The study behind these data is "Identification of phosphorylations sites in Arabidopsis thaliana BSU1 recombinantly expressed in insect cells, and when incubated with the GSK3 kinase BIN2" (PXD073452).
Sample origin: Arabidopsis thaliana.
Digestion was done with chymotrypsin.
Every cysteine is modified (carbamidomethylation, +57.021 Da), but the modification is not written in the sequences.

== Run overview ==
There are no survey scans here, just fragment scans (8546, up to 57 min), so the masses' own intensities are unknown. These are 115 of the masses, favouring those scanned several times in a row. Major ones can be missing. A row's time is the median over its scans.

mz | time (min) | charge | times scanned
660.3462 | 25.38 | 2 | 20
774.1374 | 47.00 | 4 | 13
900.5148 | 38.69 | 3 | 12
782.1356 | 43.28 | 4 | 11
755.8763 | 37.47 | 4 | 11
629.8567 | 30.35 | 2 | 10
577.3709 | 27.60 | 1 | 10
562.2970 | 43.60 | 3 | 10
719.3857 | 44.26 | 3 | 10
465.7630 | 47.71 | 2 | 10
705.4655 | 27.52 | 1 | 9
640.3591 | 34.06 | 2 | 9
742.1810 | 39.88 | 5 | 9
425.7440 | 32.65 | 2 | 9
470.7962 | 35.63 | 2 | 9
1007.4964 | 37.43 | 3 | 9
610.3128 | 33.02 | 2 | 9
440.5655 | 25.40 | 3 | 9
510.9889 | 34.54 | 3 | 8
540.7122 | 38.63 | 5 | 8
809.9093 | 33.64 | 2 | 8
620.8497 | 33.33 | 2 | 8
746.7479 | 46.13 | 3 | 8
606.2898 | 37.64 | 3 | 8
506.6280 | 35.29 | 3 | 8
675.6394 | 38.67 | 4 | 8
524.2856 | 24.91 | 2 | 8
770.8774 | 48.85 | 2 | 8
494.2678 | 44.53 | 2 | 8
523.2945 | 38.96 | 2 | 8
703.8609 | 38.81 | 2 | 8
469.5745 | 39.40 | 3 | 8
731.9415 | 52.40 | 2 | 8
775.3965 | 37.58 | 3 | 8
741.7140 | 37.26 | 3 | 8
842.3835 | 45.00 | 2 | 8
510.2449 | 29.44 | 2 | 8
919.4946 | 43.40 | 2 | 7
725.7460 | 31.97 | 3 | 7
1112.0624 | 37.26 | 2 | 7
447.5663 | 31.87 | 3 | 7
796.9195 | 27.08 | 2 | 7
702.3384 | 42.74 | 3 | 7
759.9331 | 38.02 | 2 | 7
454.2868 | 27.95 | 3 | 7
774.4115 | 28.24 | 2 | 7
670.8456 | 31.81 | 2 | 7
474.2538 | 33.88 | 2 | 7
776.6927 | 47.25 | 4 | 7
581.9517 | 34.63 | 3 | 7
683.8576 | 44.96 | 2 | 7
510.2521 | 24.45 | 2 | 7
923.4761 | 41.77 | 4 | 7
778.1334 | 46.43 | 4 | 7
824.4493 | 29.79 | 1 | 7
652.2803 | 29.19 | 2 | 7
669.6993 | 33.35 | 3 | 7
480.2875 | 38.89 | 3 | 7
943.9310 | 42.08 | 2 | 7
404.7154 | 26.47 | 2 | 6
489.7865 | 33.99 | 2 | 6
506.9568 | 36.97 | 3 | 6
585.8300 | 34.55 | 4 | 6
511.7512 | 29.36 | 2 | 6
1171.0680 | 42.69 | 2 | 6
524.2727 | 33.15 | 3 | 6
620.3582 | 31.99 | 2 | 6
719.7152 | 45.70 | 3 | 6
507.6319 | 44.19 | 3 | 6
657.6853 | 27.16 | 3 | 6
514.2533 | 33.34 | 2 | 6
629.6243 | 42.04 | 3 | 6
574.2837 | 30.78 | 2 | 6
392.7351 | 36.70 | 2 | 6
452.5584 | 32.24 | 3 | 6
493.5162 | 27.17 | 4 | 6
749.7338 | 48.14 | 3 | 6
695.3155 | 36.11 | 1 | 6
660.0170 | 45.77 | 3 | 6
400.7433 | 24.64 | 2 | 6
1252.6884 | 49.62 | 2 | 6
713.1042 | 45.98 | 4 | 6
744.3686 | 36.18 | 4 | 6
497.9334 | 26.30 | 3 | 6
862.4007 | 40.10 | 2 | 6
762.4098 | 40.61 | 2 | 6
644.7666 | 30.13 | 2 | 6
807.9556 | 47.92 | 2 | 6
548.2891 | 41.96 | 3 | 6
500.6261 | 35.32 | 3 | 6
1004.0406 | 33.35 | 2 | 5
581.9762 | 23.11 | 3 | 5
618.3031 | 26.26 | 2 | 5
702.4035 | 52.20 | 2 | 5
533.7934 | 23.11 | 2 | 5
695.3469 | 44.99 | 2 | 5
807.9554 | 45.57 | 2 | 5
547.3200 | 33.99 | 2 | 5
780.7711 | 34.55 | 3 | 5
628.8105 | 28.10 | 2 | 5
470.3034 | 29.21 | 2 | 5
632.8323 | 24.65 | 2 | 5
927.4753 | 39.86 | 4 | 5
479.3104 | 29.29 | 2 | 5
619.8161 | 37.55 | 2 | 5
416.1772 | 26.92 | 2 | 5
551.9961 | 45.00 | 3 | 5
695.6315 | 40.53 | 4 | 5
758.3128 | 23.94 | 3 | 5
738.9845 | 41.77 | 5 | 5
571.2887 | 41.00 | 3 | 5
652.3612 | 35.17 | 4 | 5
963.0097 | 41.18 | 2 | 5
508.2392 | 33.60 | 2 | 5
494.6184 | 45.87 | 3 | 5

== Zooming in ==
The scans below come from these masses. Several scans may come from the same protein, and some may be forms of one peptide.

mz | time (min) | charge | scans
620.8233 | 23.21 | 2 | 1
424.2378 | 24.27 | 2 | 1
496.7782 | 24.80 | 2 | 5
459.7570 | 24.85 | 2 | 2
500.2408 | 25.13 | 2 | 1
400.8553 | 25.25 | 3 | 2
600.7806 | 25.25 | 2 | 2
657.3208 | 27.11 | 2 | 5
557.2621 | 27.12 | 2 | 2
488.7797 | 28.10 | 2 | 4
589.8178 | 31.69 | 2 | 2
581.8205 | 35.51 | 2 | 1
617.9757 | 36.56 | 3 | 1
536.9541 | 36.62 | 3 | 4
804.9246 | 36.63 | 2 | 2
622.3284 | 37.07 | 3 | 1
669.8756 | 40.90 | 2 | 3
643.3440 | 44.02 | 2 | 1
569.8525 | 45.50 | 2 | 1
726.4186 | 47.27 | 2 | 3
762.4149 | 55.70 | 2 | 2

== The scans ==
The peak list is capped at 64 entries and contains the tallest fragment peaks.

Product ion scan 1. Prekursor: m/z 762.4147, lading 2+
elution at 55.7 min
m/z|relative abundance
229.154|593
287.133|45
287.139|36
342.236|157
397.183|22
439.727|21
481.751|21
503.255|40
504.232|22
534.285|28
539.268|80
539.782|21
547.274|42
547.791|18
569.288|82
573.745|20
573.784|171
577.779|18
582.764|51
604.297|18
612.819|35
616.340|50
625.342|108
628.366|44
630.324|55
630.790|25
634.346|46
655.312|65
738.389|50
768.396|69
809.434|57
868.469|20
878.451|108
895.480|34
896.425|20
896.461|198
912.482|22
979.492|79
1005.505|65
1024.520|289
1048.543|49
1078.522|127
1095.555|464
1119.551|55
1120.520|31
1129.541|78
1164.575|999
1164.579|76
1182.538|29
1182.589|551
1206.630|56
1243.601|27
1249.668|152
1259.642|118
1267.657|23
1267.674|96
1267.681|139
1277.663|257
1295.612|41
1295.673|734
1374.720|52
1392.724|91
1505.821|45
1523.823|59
Sequences that fit:
* ANTPDRLQQASLPL	99%
From: Chymotrypsinogen A (P00766, Bos taurus), a common contaminant
Fragment matches: {"b11-H2O": 1164.575, "b12": 1295.673, "y2": 229.154, "b11": 1182.589, "b10": 1095.555, "b9": 1024.520, "b12-H2O": 1277.663, "b8": 896.461, "y3": 342.236, "b10-NH3": 1078.522, "b8-H2O": 878.451, "a12": 1267.674, "b13": 1392.724, "b10-H2O++": 539.268, "b7": 768.396, "b6": 655.312, "p": 1523.823, "b13-H2O": 1374.720, "internal PDRLQQ": 738.389, "b3": 287.133, "y6": 628.366, "b8-H2O++": 439.727, "a8": 868.469}

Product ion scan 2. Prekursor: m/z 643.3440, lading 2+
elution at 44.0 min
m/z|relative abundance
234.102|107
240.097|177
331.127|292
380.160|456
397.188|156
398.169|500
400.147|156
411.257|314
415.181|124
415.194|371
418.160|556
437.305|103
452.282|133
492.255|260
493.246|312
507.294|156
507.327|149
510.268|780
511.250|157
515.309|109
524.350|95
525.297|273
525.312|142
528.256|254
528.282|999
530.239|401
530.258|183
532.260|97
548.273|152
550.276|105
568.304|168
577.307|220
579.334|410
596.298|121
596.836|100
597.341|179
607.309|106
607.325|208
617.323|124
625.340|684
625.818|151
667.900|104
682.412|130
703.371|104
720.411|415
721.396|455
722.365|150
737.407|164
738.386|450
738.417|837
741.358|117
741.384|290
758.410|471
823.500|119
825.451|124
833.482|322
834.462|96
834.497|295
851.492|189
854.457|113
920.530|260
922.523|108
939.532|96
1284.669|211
Sequences that fit:
* QQASLPLLSNTN	90%
From: Chymotrypsinogen A (P00766, Bos taurus), a common contaminant
Fragment matches: {"b5": 528.282, "b7": 738.417, "b5-H2O": 510.268, "b6": 625.340, "y4-NH3": 418.160, "b4-NH3": 398.169, "y7": 758.410, "b7-NH3": 721.396, "b7-H2O": 720.411, "b4": 415.194, "b8-H2O": 833.482, "y3-NH3": 331.127, "y7-NH3": 741.384, "b9-H2O": 920.530, "b6-H2O": 607.325, "b8": 851.492, "y5-H2O": 530.258, "a6": 597.341, "b2-NH3": 240.097, "b5-NH3": 511.250, "b4-H2O": 397.188, "y5": 548.273, "y8-NH3": 854.457, "b8-NH3": 834.462}

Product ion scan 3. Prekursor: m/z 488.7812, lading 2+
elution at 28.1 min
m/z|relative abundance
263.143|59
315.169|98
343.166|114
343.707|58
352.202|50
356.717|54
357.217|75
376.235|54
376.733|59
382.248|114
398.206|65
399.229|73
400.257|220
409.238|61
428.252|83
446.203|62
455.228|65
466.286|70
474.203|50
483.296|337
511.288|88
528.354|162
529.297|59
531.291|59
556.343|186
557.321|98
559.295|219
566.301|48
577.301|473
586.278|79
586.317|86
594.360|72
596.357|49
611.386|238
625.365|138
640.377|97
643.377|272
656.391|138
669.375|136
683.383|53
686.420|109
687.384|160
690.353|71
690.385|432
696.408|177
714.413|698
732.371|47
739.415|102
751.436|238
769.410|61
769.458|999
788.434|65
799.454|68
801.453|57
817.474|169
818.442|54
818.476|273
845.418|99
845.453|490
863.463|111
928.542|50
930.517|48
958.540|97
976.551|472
Sequences that fit:
* GTKIKDAMI	99%
From: Chymotrypsinogen A (P00766, Bos taurus), a common contaminant
Fragment matches: {"b7": 714.413, "b8": 845.453, "y5": 577.301, "p": 976.551, "y6": 690.385, "y7": 818.476, "b6": 643.377, "b4": 400.257, "y5-H2O": 559.295, "b7-H2O": 696.408, "b5": 528.354, "b6-H2O": 625.365, "b4-H2O": 382.248, "a7": 686.420, "internal IKDA": 428.252, "internal KDAM": 446.203, "y2": 263.143, "y7-NH3": 801.453}

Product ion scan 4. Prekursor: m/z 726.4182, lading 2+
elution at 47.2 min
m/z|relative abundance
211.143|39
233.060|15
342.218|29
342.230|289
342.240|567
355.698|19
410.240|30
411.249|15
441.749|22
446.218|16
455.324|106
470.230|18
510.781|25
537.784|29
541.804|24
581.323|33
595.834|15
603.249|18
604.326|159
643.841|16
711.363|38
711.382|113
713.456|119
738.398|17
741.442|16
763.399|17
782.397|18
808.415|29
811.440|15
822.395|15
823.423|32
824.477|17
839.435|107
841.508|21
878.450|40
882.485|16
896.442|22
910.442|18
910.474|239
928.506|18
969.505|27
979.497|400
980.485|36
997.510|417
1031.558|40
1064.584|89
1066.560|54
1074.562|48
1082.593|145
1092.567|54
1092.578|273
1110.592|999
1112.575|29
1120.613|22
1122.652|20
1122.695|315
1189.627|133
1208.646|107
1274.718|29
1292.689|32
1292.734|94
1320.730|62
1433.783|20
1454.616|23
Sequences that fit:
* TPDRLQQASLPLL	99%
From: Chymotrypsinogen A (P00766, Bos taurus), a common contaminant
Fragment matches: {"b10": 1110.592, "y3": 342.240, "b9": 997.510, "b9-H2O": 979.497, "b10-H2O": 1092.578, "b8": 910.474, "b11++": 604.326, "a10": 1082.593, "b11-H2O": 1189.627, "b6": 711.382, "b7": 839.435, "y4": 455.324, "a12": 1292.734, "b12": 1320.730, "internal LP": 211.143, "b9-NH3": 980.485, "a8": 882.485, "a7": 811.440}

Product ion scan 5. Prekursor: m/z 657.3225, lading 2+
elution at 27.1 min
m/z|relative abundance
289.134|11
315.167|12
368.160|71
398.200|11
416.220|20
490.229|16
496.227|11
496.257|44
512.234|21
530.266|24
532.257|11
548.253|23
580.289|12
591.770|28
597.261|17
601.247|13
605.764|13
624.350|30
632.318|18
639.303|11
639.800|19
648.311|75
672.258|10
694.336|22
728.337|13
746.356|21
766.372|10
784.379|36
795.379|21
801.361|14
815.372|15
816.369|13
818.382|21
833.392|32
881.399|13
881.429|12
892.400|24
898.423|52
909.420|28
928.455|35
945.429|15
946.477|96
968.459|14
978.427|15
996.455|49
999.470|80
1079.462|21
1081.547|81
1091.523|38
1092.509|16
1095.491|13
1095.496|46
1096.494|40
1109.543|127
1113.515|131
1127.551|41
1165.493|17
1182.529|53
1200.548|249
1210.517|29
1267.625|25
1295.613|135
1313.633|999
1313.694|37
Sequences that fit:
* LSNTNCKKYW	99%
From: Chymotrypsinogen A (P00766, Bos taurus), a common contaminant
Fragment matches: {"p": 1313.633, "y9": 1200.548, "y8": 1113.515, "b9": 1109.543, "b8": 946.477, "a9": 1081.547, "y7": 999.470, "p-H2O++": 648.311, "y2": 368.160, "y9-H2O": 1182.529, "y6": 898.423, "y8-H2O": 1095.496, "y3": 496.257, "y8-NH3": 1096.494, "b9-H2O": 1091.523, "y5": 784.379, "y4": 624.350, "y9-H2O++": 591.770, "y8-H2O++": 548.253, "b7": 818.382, "b9-NH3": 1092.509, "b7-NH3": 801.361, "y6-NH3": 881.399, "internal CKKY": 580.289, "b3": 315.167, "internal CK": 289.134, "b4-H2O": 398.200}

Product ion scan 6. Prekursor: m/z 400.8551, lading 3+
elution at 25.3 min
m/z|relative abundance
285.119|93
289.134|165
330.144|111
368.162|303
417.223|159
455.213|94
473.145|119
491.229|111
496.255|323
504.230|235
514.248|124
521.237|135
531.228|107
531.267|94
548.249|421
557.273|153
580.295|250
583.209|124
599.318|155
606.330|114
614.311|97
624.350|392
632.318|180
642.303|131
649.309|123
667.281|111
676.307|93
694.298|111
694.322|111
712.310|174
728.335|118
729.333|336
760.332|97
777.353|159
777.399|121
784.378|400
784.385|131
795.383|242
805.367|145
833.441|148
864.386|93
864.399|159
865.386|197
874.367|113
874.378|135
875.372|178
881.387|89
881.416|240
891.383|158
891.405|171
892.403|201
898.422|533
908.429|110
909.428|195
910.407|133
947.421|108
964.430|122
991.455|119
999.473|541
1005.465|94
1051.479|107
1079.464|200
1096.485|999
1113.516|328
Compared with scan 5, the neutral mass is about 113.09 Da lighter. Shared peaks include that scan's y2, y3, y4, y5, y6, y7 and y8.
Sequences that fit:
* SNTNCKKYW	99%
From: Chymotrypsinogen A (P00766, Bos taurus), a common contaminant
Fragment matches: {"y8-NH3": 1096.485, "y7": 999.473, "y6": 898.422, "y8-H2O++": 548.249, "y4": 624.350, "y8": 1113.516, "y3": 496.255, "y2": 368.162, "internal CKKY": 580.295, "y5": 784.385, "y7-H2O++": 491.229, "b3-H2O": 285.119, "y6-NH3": 881.387}

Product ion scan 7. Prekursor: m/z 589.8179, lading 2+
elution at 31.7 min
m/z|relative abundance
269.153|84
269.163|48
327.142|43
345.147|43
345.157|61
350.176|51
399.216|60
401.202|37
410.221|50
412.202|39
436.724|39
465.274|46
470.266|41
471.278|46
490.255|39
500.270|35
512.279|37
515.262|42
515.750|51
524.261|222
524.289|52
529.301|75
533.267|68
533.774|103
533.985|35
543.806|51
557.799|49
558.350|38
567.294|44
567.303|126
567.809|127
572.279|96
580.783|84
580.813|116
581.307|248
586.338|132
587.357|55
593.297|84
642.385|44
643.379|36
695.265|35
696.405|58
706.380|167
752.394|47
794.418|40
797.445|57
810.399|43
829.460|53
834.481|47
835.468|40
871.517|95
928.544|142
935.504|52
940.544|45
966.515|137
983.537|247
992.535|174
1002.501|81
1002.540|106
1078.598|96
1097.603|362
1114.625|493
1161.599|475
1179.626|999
Sequences that fit:
* WGTKIKDAM(+15.99)I	99%
From: Chymotrypsinogen A (P00766, Bos taurus), a common contaminant
Fragment matches: {"p-NH3++": 581.307, "b9-CH4SO": 983.537, "b9++": 524.261, "y9": 992.535, "y6": 706.380, "y9-CH4SO": 928.544, "b5": 586.338, "p-H2O++": 580.813, "y5": 593.297, "y5-CH4SO": 529.301, "b3": 345.157, "b7": 829.460, "y3": 350.176, "b9-NH3++": 515.750, "y7": 834.481, "y6-CH4SO": 642.385, "b3-H2O": 327.142, "b9-H2O++": 515.262, "y4-CH4SO": 401.202}

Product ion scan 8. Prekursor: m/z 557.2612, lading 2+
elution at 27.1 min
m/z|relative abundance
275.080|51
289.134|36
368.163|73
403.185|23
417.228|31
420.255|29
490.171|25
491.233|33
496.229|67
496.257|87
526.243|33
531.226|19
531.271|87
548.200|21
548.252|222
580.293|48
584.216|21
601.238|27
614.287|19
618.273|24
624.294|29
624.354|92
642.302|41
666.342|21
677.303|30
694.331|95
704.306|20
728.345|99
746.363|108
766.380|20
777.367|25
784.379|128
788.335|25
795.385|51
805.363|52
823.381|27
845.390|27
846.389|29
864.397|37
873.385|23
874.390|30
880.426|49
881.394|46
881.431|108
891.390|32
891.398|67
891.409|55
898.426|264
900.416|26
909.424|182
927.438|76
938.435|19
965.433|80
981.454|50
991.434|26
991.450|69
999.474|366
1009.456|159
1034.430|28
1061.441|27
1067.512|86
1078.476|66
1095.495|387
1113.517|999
Against scan 6, this peptide measures about 87.04 Da lighter. Recurring here: that scan's y2, y3, y4, y5, y6 and y7.
Sequences that fit:
* NTNCKKYW	99%
From: Chymotrypsinogen A (P00766, Bos taurus), a common contaminant
Fragment matches: {"p": 1113.517, "y7": 999.474, "y6": 898.426, "p-H2O++": 548.252, "b7": 909.424, "y5": 784.379, "b6": 746.363, "a7": 881.431, "b6-H2O": 728.345, "y4": 624.354, "y3": 496.257, "internal NCKK": 531.271, "y2": 368.163, "b7-H2O": 891.409, "y7-H2O": 981.454, "internal CKKY": 580.293, "y6-NH3": 881.394, "y7-H2O++": 491.233, "internal CKK": 417.228, "b5-NH3": 601.238, "b4": 490.171, "b5": 618.273}

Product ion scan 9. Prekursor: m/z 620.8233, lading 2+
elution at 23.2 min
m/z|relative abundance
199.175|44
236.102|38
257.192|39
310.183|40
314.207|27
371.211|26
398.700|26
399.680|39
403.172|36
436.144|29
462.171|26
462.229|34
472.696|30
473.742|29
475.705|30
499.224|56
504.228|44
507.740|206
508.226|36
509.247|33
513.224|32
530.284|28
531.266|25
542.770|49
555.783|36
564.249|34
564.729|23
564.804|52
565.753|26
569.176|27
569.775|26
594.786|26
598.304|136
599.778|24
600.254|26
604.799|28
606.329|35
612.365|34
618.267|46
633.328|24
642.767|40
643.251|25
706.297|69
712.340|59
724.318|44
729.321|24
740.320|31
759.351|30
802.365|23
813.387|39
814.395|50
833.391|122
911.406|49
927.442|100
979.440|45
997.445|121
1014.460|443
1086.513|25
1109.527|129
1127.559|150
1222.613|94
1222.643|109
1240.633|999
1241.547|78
Sequences that fit:
* LLSNTNCKKY	99%
From: Chymotrypsinogen A (P00766, Bos taurus), a common contaminant
Fragment matches: {"p": 1240.633, "y8": 1014.460, "y8++": 507.740, "y9": 1127.559, "y4": 598.304, "y9-H2O": 1109.527, "y8-NH3": 997.445, "y7": 927.442, "y5": 712.340, "y8-NH3++": 499.224, "y6": 813.387, "internal NCK": 403.172, "b9++": 530.284, "b3": 314.207}

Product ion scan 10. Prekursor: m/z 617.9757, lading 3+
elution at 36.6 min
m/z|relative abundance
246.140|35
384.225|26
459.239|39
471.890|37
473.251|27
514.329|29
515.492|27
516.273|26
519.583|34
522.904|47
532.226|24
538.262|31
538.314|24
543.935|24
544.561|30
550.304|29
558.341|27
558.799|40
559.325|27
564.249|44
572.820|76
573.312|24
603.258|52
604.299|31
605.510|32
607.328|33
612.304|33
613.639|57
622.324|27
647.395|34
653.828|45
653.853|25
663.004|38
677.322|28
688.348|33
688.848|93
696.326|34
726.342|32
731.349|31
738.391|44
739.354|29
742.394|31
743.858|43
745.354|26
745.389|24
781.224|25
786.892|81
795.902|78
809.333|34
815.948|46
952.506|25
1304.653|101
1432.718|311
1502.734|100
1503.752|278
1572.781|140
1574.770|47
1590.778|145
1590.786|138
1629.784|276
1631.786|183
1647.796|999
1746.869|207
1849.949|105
Sequences that fit:
* WGTKIKDAMICAGASGVS	99%
From: Chymotrypsinogen A (P00766, Bos taurus), a common contaminant
Fragment matches: {"b16": 1647.796, "b13": 1432.718, "b14": 1503.752, "b16-H2O": 1629.784, "b17": 1746.869, "b15": 1590.778, "b15-H2O": 1572.781, "y16-H2O": 1590.786, "b11": 1304.653, "b15-H2O++": 786.892, "b15++": 795.902, "b10++": 572.820, "b14-NH3++": 743.858, "p-NH3+++": 612.304, "b12++": 688.348, "b4": 473.251, "b9++": 516.273, "y15-H2O++": 745.389}

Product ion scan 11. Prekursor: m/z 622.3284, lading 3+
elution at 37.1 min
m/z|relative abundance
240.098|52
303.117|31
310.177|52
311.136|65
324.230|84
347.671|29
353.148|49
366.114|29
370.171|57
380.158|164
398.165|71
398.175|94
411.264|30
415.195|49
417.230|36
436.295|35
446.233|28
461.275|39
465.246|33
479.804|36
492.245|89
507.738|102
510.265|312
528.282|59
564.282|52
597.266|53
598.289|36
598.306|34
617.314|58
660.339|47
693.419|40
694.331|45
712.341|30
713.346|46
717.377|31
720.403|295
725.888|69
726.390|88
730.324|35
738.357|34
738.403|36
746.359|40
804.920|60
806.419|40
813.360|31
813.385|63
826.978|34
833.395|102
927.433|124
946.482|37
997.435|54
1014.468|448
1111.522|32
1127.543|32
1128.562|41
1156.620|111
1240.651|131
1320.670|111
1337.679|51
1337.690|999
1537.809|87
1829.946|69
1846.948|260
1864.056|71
Against scan 2, the neutral mass is about 579.29 Da heavier. The peaks in common include that scan's b4, b5 and b7. Shifted by that mass: that scan's y5 to 1127.543 (y9 here), y7 to 1337.690 (y11 here).
Sequences that fit:
* QQASLPLLSNTNCKKY	99%
From: Chymotrypsinogen A (P00766, Bos taurus), a common contaminant
Fragment matches: {"y11": 1337.690, "y8": 1014.468, "b5-H2O": 510.265, "b7-H2O": 720.403, "y10": 1240.651, "y7": 927.433, "y11-NH3": 1320.670, "y8++": 507.738, "y12++ 13C": 726.390, "y13": 1537.809, "internal LPL": 324.230, "b4-NH3": 398.165, "y12++": 725.888, "b3-NH3": 311.136, "y6": 813.385, "y14++": 804.920, "b5": 528.282, "y8-NH3": 997.435, "b2-NH3": 240.098, "y9++": 564.282, "y2": 310.177, "b4": 415.195, "y11-H2O++": 660.339, "b7": 738.403, "internal CKK": 417.230, "y4": 598.306, "y9": 1127.543, "y12-NH3++": 717.377, "y5": 712.341}

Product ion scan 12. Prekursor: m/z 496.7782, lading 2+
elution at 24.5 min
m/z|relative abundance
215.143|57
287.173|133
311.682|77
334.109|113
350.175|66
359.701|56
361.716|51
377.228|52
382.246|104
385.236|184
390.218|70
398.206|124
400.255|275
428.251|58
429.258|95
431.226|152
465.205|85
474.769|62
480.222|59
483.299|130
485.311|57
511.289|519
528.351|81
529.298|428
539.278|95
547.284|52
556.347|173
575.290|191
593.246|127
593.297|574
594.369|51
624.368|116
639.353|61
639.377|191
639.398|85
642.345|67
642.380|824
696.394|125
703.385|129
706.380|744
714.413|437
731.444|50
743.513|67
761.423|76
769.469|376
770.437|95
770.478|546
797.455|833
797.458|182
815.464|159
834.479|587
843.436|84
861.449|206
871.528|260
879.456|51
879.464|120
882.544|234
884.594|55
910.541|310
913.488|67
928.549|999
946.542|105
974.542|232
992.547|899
Relative to scan 3, this peptide measures about 15.99 Da heavier. Shared peaks include scan 3's b4, b5 and b7. Shifted by that mass: scan 3's b8 to 861.449, y5 to 593.297, y6 to 706.380, y7 to 834.479.
Sequences that fit:
* GTKIKDAM(+15.99)I	99%
From: Chymotrypsinogen A (P00766, Bos taurus), a common contaminant
Fragment matches: {"p": 992.547, "b8-CH4SO": 797.455, "y6-CH4SO": 642.380, "y6": 706.380, "y7": 834.479, "y5": 593.297, "y7-CH4SO": 770.478, "b7": 714.413, "y5-CH4SO": 529.298, "b4": 400.255, "y8-CH4SO": 871.528, "b8": 861.449, "y5-H2O": 575.290, "b8++": 431.226, "b3": 287.173, "internal DAM(+15.99)": 334.109, "b4-H2O": 382.246, "y4": 465.205, "b8-H2O": 843.436, "b5": 528.351, "y3": 350.175, "internal IKDA": 428.251, "internal KIKD": 485.311}

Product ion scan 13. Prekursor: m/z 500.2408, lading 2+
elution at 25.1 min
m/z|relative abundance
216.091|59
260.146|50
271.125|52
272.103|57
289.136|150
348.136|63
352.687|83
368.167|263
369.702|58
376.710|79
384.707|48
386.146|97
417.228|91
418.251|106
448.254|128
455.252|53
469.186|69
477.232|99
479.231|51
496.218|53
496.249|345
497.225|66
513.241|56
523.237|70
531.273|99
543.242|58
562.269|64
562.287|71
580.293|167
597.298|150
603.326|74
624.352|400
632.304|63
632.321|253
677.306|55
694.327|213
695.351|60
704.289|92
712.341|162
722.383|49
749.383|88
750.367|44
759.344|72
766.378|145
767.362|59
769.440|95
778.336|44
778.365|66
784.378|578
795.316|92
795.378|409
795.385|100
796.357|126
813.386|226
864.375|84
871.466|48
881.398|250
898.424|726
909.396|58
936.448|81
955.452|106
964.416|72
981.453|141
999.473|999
Compared with scan 8, this peptide measures about 114.04 Da lighter. Shared peaks include scan 8's y2, y3, y4, y5 and y6. Shifted by that mass: that scan's b6 to 632.321 (b5 here), b7 to 795.385 (b6 here).
Sequences that fit:
* TNCKKYW	99%
From: Chymotrypsinogen A (P00766, Bos taurus), a common contaminant
Fragment matches: {"p": 999.473, "y6": 898.424, "y5": 784.378, "y4": 624.352, "y3": 496.249, "y2": 368.167, "b5": 632.321, "y6-NH3": 881.398, "internal CKKY": 580.293, "b6": 795.385, "internal NCKK": 531.273, "internal CKK": 417.228, "b6-NH3": 778.365, "a3": 348.136, "y5-NH3": 767.362, "y3-NH3": 479.231}

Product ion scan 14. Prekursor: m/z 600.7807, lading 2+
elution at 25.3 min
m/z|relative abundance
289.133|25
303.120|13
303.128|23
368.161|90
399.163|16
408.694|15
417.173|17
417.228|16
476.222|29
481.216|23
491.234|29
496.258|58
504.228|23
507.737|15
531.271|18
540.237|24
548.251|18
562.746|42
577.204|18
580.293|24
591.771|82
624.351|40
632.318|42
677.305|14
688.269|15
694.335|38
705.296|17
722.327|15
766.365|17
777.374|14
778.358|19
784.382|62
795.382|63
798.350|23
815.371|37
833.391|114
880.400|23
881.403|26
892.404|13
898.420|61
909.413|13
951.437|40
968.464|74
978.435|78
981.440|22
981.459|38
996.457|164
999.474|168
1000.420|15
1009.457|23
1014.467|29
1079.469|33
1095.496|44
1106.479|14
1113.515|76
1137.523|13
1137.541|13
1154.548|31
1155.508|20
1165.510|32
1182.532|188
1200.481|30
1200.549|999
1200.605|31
The same neutral mass as scan 6, at another charge and at about the same time. Shared peaks include that scan's y2, y3, y4, y5, y6, y7 and y8.
Sequences that fit:
* SNTNCKKYW	99%
From: Chymotrypsinogen A (P00766, Bos taurus), a common contaminant
Fragment matches: {"p": 1200.549, "y7": 999.474, "b8": 996.457, "b7": 833.391, "y2": 368.161, "p-H2O++": 591.771, "y8": 1113.515, "a8": 968.464, "y5": 784.382, "y6": 898.420, "y3": 496.258, "y8-H2O": 1095.496, "y4": 624.351, "y7-H2O": 981.459, "y7-H2O++": 491.234, "y6-NH3": 881.403, "internal CKKY": 580.293, "b3": 303.128, "internal NCKK": 531.271, "b5": 577.204, "y8-H2O++": 548.251, "b4": 417.173, "b6": 705.296, "internal CKK": 417.228, "b4-H2O": 399.163, "b6-NH3": 688.269, "a6": 677.305}

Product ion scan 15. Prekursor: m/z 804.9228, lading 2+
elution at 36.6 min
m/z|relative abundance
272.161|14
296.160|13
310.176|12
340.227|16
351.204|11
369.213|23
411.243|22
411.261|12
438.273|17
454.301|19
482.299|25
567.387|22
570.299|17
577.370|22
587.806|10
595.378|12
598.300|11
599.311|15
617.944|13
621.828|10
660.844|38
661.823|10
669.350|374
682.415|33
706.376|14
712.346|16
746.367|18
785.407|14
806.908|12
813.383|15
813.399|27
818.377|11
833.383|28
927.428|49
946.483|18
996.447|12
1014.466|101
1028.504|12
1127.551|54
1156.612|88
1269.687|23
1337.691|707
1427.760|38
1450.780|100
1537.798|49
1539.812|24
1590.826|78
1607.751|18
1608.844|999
Against scan 11, the neutral mass is about 256.13 Da lighter. Shared peaks include that scan's y4, y5, y6, y7, y8, y9, y11 and y13.
Sequences that fit:
* ASLPLLSNTNCKKY	99%
From: Chymotrypsinogen A (P00766, Bos taurus), a common contaminant
Fragment matches: {"p": 1608.844, "y11": 1337.691, "y11++": 669.350, "y8": 1014.466, "y12": 1450.780, "y9": 1127.551, "y7": 927.428, "y13": 1537.798, "y11-NH3++": 660.844, "b13": 1427.760, "b7": 682.415, "y6": 813.399, "b5": 482.299, "b4": 369.213, "a6": 567.387, "b6-H2O": 577.370, "a5": 454.301, "y3": 438.273, "y5": 712.346, "b3": 272.161, "internal SLPL": 411.261, "y8-H2O": 996.447, "b6": 595.378, "y2": 310.176, "y4": 598.300, "b4-H2O": 351.204}

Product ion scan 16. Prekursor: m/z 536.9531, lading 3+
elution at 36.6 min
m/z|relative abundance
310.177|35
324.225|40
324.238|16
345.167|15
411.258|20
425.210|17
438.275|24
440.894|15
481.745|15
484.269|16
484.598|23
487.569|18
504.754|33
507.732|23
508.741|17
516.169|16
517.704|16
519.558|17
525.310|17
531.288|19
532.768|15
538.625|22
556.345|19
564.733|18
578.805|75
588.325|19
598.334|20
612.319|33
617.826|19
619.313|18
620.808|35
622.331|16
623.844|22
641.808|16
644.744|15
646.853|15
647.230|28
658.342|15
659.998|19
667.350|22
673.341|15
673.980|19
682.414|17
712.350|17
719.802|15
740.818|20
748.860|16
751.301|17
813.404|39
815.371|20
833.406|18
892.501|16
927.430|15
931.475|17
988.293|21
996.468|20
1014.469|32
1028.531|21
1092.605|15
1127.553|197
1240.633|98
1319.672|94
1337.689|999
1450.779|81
Same neutral mass as scan 15, at another charge and at about the same time. The peaks in common include scan 15's y3, y5, y6, y7, y8, y9, y11 and y12.
Sequences that fit:
* ASLPLLSNTNCKKY	99%
From: Chymotrypsinogen A (P00766, Bos taurus), a common contaminant
Fragment matches: {"y11": 1337.689, "y9": 1127.553, "y10": 1240.633, "y11-H2O": 1319.672, "y12": 1450.779, "y6": 813.404, "y2": 310.177, "y10-NH3++": 612.319, "y8": 1014.469, "y3": 438.275, "y8++": 507.732, "y8-H2O": 996.468, "internal SLPL": 411.258, "y5": 712.350, "b7": 682.414, "y7": 927.430}

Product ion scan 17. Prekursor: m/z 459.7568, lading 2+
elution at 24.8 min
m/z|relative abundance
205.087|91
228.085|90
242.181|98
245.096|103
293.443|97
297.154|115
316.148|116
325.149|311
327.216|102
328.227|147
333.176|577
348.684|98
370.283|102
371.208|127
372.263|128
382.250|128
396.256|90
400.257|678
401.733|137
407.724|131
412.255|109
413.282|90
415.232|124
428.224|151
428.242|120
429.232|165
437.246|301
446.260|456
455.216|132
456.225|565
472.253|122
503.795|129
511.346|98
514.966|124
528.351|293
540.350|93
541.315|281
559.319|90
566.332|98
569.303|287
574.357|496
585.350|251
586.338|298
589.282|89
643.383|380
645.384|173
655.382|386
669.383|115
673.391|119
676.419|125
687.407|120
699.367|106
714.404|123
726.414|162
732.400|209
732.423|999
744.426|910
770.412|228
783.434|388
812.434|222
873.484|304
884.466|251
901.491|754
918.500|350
Compared with scan 7, this peptide measures about 260.12 Da lighter. The peaks in common include scan 7's b5. Shifted by that mass: that scan's y5 to 333.176 (y3 here), y6 to 446.260 (y4 here), y7 to 574.357 (y5 here), y9 to 732.423 (y7 here).
Sequences that fit:
* WGTKIKDA	99%
From: Chymotrypsinogen A (P00766, Bos taurus), a common contaminant
Fragment matches: {"y7": 732.423, "internal GTKI": 400.257, "y3": 333.176, "b4-NH3": 456.225, "y5": 574.357, "y4": 446.260, "p": 918.500, "b5": 586.338, "b5-NH3": 569.303, "b7-NH3": 812.434, "y4-NH3": 429.232, "b7++": 415.232, "y7-H2O": 714.404, "y3-NH3": 316.148, "internal KIK": 370.283}

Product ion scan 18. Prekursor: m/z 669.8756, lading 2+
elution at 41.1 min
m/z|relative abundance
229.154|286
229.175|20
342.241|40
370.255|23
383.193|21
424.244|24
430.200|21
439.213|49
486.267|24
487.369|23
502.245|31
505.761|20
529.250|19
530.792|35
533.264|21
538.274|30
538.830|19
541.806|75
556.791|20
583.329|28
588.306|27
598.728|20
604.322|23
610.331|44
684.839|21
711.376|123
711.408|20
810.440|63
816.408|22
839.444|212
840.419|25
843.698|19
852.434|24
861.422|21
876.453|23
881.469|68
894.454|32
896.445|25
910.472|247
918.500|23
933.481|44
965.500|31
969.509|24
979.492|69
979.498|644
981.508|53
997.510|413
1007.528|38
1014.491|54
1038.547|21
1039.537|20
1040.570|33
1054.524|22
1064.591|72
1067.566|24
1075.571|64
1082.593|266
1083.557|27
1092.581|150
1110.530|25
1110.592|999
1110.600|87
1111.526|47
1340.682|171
Relative to scan 4, this peptide measures about 113.09 Da lighter. Recurring here: that scan's b6, b7, b8, b9, b10 and b11++. Shifted by that mass: scan 4's y3 to 229.154 (y2 here), y4 to 342.241 (y3 here).
Sequences that fit:
* TPDRLQQASLPL	99%
From: Chymotrypsinogen A (P00766, Bos taurus), a common contaminant
Fragment matches: {"b10": 1110.592, "b9-H2O": 979.498, "b9": 997.510, "y2": 229.154, "a10": 1082.593, "b8": 910.472, "b7": 839.444, "b10-H2O": 1092.581, "b6": 711.376, "internal PDRLQ": 610.331, "y3": 342.241, "b5": 583.329, "a9": 969.509, "b11++": 604.322}

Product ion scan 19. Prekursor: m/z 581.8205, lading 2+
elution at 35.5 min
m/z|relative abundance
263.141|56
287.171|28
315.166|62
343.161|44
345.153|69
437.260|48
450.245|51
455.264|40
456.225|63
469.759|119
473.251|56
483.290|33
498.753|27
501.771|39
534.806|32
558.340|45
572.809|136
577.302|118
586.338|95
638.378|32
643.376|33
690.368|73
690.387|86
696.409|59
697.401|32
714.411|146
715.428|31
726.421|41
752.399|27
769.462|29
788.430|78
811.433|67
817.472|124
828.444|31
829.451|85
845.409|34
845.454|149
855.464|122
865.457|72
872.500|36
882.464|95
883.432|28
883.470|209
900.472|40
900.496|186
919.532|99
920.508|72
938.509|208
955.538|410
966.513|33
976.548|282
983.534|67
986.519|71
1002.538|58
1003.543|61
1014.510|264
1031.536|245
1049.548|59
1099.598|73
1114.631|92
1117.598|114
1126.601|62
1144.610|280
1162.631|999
Compared with scan 7, this peptide measures about 15.99 Da lighter. The peaks in common include scan 7's b3, b5 and b7. Shifted by that mass: that scan's y5 to 577.302, y6 to 690.387, y9 to 976.548.
Sequences that fit:
* WGTKIKDAMI	99%
From: Chymotrypsinogen A (P00766, Bos taurus), a common contaminant
Fragment matches: {"p": 1162.631, "y9": 976.548, "b9-NH3": 1014.510, "b9": 1031.536, "b8-NH3": 883.470, "b8": 900.496, "p-H2O++": 572.809, "y5": 577.302, "y8": 919.532, "b5": 586.338, "y6": 690.387, "b7": 829.451, "b3": 345.153, "b4-NH3": 456.225, "internal KDA": 315.166, "a9": 1003.543, "b6-H2O": 696.409, "y2": 263.141, "b4": 473.251, "a5": 558.340, "a8": 872.500, "b6-NH3": 697.401, "internal GTK": 287.171}

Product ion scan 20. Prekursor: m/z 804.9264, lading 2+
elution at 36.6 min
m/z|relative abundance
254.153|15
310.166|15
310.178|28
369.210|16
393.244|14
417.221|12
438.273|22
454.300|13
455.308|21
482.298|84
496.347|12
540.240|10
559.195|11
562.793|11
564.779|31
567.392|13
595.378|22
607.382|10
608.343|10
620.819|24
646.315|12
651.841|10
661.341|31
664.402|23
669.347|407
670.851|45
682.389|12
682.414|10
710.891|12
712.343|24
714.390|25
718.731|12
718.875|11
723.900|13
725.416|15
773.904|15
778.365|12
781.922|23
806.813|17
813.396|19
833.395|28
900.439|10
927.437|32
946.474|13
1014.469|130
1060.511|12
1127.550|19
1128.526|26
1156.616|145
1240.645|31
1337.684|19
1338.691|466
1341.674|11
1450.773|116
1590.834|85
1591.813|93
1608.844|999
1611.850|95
Same neutral mass as scan 16, in a different charge state and at about the same time. Recurring here: scan 16's y5, y6, y7, y8, y9, y10, y11 and y12.
Sequences that fit:
* ASLPLLSNTNCKKY	99%
From: Chymotrypsinogen A (P00766, Bos taurus), a common contaminant
Fragment matches: {"p": 1608.844, "y11++": 669.347, "y8": 1014.469, "y12": 1450.773, "b5": 482.298, "y7": 927.437, "y10": 1240.645, "y2": 310.178, "b13++": 714.390, "y10++": 620.819, "y5": 712.343, "b7-H2O": 664.402, "b6": 595.378, "y3": 438.273, "y9": 1127.550, "y11": 1337.684, "y6": 813.396, "b4": 369.210, "b3-H2O": 254.153, "a5": 454.300, "b7": 682.414}

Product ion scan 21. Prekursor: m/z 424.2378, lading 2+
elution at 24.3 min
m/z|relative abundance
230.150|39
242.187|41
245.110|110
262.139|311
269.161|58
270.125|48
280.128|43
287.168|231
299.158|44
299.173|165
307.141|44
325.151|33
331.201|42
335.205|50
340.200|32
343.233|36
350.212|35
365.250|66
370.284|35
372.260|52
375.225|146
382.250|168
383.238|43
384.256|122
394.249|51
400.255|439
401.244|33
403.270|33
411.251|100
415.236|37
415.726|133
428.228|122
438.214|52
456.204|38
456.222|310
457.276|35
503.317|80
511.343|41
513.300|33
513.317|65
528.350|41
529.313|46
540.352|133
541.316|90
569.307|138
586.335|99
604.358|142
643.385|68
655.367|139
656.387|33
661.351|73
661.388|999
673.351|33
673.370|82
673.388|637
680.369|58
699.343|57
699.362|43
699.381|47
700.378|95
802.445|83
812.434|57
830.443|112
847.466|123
Compared with scan 17, this peptide measures about 71.04 Da lighter. The peaks in common include scan 17's b5. Shifted by that mass: that scan's y3 to 262.139 (y2 here), y4 to 375.225 (y3 here), y5 to 503.317 (y4 here), y7 to 661.388 (y6 here).
Sequences that fit:
* WGTKIKD	99%
From: Chymotrypsinogen A (P00766, Bos taurus), a common contaminant
Fragment matches: {"y6": 661.388, "internal GTKI": 400.255, "y2": 262.139, "b4-NH3": 456.222, "y3": 375.225, "y5": 604.358, "b5-NH3": 569.307, "p-NH3++": 415.726, "p": 847.466, "y2-NH3": 245.110, "b5": 586.335, "y4": 503.317, "y6-H2O": 643.385, "y6++": 331.201, "p-H2O++": 415.236, "internal TKI": 343.233, "internal KIK": 370.284}

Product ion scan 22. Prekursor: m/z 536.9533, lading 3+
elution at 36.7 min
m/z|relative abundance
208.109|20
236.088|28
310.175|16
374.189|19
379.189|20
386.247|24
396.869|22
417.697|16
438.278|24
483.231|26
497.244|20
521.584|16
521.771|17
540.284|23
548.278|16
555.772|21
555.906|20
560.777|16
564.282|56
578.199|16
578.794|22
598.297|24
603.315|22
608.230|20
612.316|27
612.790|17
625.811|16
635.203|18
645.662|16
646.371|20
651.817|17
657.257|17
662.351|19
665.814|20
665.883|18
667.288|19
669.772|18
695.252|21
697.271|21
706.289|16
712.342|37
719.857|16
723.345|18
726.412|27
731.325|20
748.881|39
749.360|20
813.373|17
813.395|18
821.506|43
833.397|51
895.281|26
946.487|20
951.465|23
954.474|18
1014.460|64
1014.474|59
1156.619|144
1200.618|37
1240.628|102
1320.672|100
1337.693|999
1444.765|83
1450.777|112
The same neutral mass as scan 20, at another charge and at about the same time. Shared peaks include scan 20's y2, y3, y5, y6, y8, y10, y11 and y12.
Sequences that fit:
* ASLPLLSNTNCKKY	99%
From: Chymotrypsinogen A (P00766, Bos taurus), a common contaminant
Fragment matches: {"y11": 1337.693, "y12": 1450.777, "y10": 1240.628, "y11-NH3": 1320.672, "y8": 1014.474, "y9++": 564.282, "y5": 712.342, "y10-NH3++": 612.316, "y4": 598.297, "y3": 438.278, "y9-NH3++": 555.772, "y6": 813.395, "y2": 310.175}

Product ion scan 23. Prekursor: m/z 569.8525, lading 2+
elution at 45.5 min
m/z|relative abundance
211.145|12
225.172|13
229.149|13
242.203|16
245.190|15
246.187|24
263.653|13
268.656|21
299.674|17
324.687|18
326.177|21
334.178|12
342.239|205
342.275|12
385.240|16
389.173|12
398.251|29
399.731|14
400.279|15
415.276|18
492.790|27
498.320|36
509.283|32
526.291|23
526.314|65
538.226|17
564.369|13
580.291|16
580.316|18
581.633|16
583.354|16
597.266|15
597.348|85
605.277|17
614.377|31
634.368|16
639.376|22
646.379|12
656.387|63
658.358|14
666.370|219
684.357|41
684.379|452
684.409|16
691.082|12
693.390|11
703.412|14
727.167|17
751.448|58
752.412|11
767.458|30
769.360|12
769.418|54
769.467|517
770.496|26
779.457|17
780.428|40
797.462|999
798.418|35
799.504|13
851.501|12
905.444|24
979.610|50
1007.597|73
Relative to scan 4, the neutral mass is about 313.13 Da lighter. The peaks in common include that scan's y3. Shifted by that mass: that scan's b6 to 398.251 (b3 here), b7 to 526.314 (b4 here), b8 to 597.348 (b5 here), b9 to 684.379 (b6 here), b10 to 797.462 (b7 here).
Sequences that fit:
* RLQQASLPLL	99%
From: Chymotrypsinogen A (P00766, Bos taurus), a common contaminant
Fragment matches: {"b7": 797.462, "a7": 769.467, "b6": 684.379, "b6-H2O": 666.370, "y3": 342.239, "b5": 597.348, "b9": 1007.597, "b4": 526.314, "a6": 656.387, "a9": 979.610, "b4-NH3": 509.283, "b3": 398.251, "b5-NH3": 580.316, "b7-H2O": 779.457, "b6-NH3++": 334.178, "y8-H2O": 851.501, "internal LP": 211.145}

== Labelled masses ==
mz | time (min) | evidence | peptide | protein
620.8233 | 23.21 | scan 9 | LLSNTNCKKY | Chymotrypsinogen A (P00766) of Bos taurus, a contaminant
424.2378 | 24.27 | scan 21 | WGTKIKD | Chymotrypsinogen A (P00766) of Bos taurus, a contaminant
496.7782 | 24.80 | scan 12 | GTKIKDAM(+15.99)I | Chymotrypsinogen A (P00766) of Bos taurus, a contaminant
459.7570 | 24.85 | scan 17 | WGTKIKDA | Chymotrypsinogen A (P00766) of Bos taurus, a contaminant
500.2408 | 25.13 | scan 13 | TNCKKYW | Chymotrypsinogen A (P00766) of Bos taurus, a contaminant
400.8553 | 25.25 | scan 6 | SNTNCKKYW | Chymotrypsinogen A (P00766) of Bos taurus, a contaminant
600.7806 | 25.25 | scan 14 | SNTNCKKYW | Chymotrypsinogen A (P00766) of Bos taurus, a contaminant
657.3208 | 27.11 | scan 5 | LSNTNCKKYW | Chymotrypsinogen A (P00766) of Bos taurus, a contaminant
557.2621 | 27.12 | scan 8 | NTNCKKYW | Chymotrypsinogen A (P00766) of Bos taurus, a contaminant
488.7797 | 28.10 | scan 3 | GTKIKDAMI | Chymotrypsinogen A (P00766) of Bos taurus, a contaminant
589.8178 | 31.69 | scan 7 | WGTKIKDAM(+15.99)I | Chymotrypsinogen A (P00766) of Bos taurus, a contaminant
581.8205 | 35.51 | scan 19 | WGTKIKDAMI | Chymotrypsinogen A (P00766) of Bos taurus, a contaminant
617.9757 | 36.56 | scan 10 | WGTKIKDAMICAGASGVS | Chymotrypsinogen A (P00766) of Bos taurus, a contaminant
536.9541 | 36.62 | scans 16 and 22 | ASLPLLSNTNCKKY | Chymotrypsinogen A (P00766) of Bos taurus, a contaminant
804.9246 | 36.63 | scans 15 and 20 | ASLPLLSNTNCKKY | Chymotrypsinogen A (P00766) of Bos taurus, a contaminant
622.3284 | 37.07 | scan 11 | QQASLPLLSNTNCKKY | Chymotrypsinogen A (P00766) of Bos taurus, a contaminant
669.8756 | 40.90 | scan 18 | TPDRLQQASLPL | Chymotrypsinogen A (P00766) of Bos taurus, a contaminant
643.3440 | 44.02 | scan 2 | QQASLPLLSNTN | Chymotrypsinogen A (P00766) of Bos taurus, a contaminant
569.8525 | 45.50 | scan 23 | RLQQASLPLL | Chymotrypsinogen A (P00766) of Bos taurus, a contaminant
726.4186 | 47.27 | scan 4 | TPDRLQQASLPLL | Chymotrypsinogen A (P00766) of Bos taurus, a contaminant
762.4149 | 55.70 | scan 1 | ANTPDRLQQASLPL | Chymotrypsinogen A (P00766) of Bos taurus, a contaminant

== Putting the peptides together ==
- Scans 1, 2, 3, 4, 5, 6, 7, 8, 9, 10, 11, 12, 13, 14, 15, 16, 17, 18, 19, 20, 21, 22 and 23: 17 peptides of Chymotrypsinogen A (P00766, Bos taurus), a common contaminant. These scans cover residues 149-189 of its 245 residues.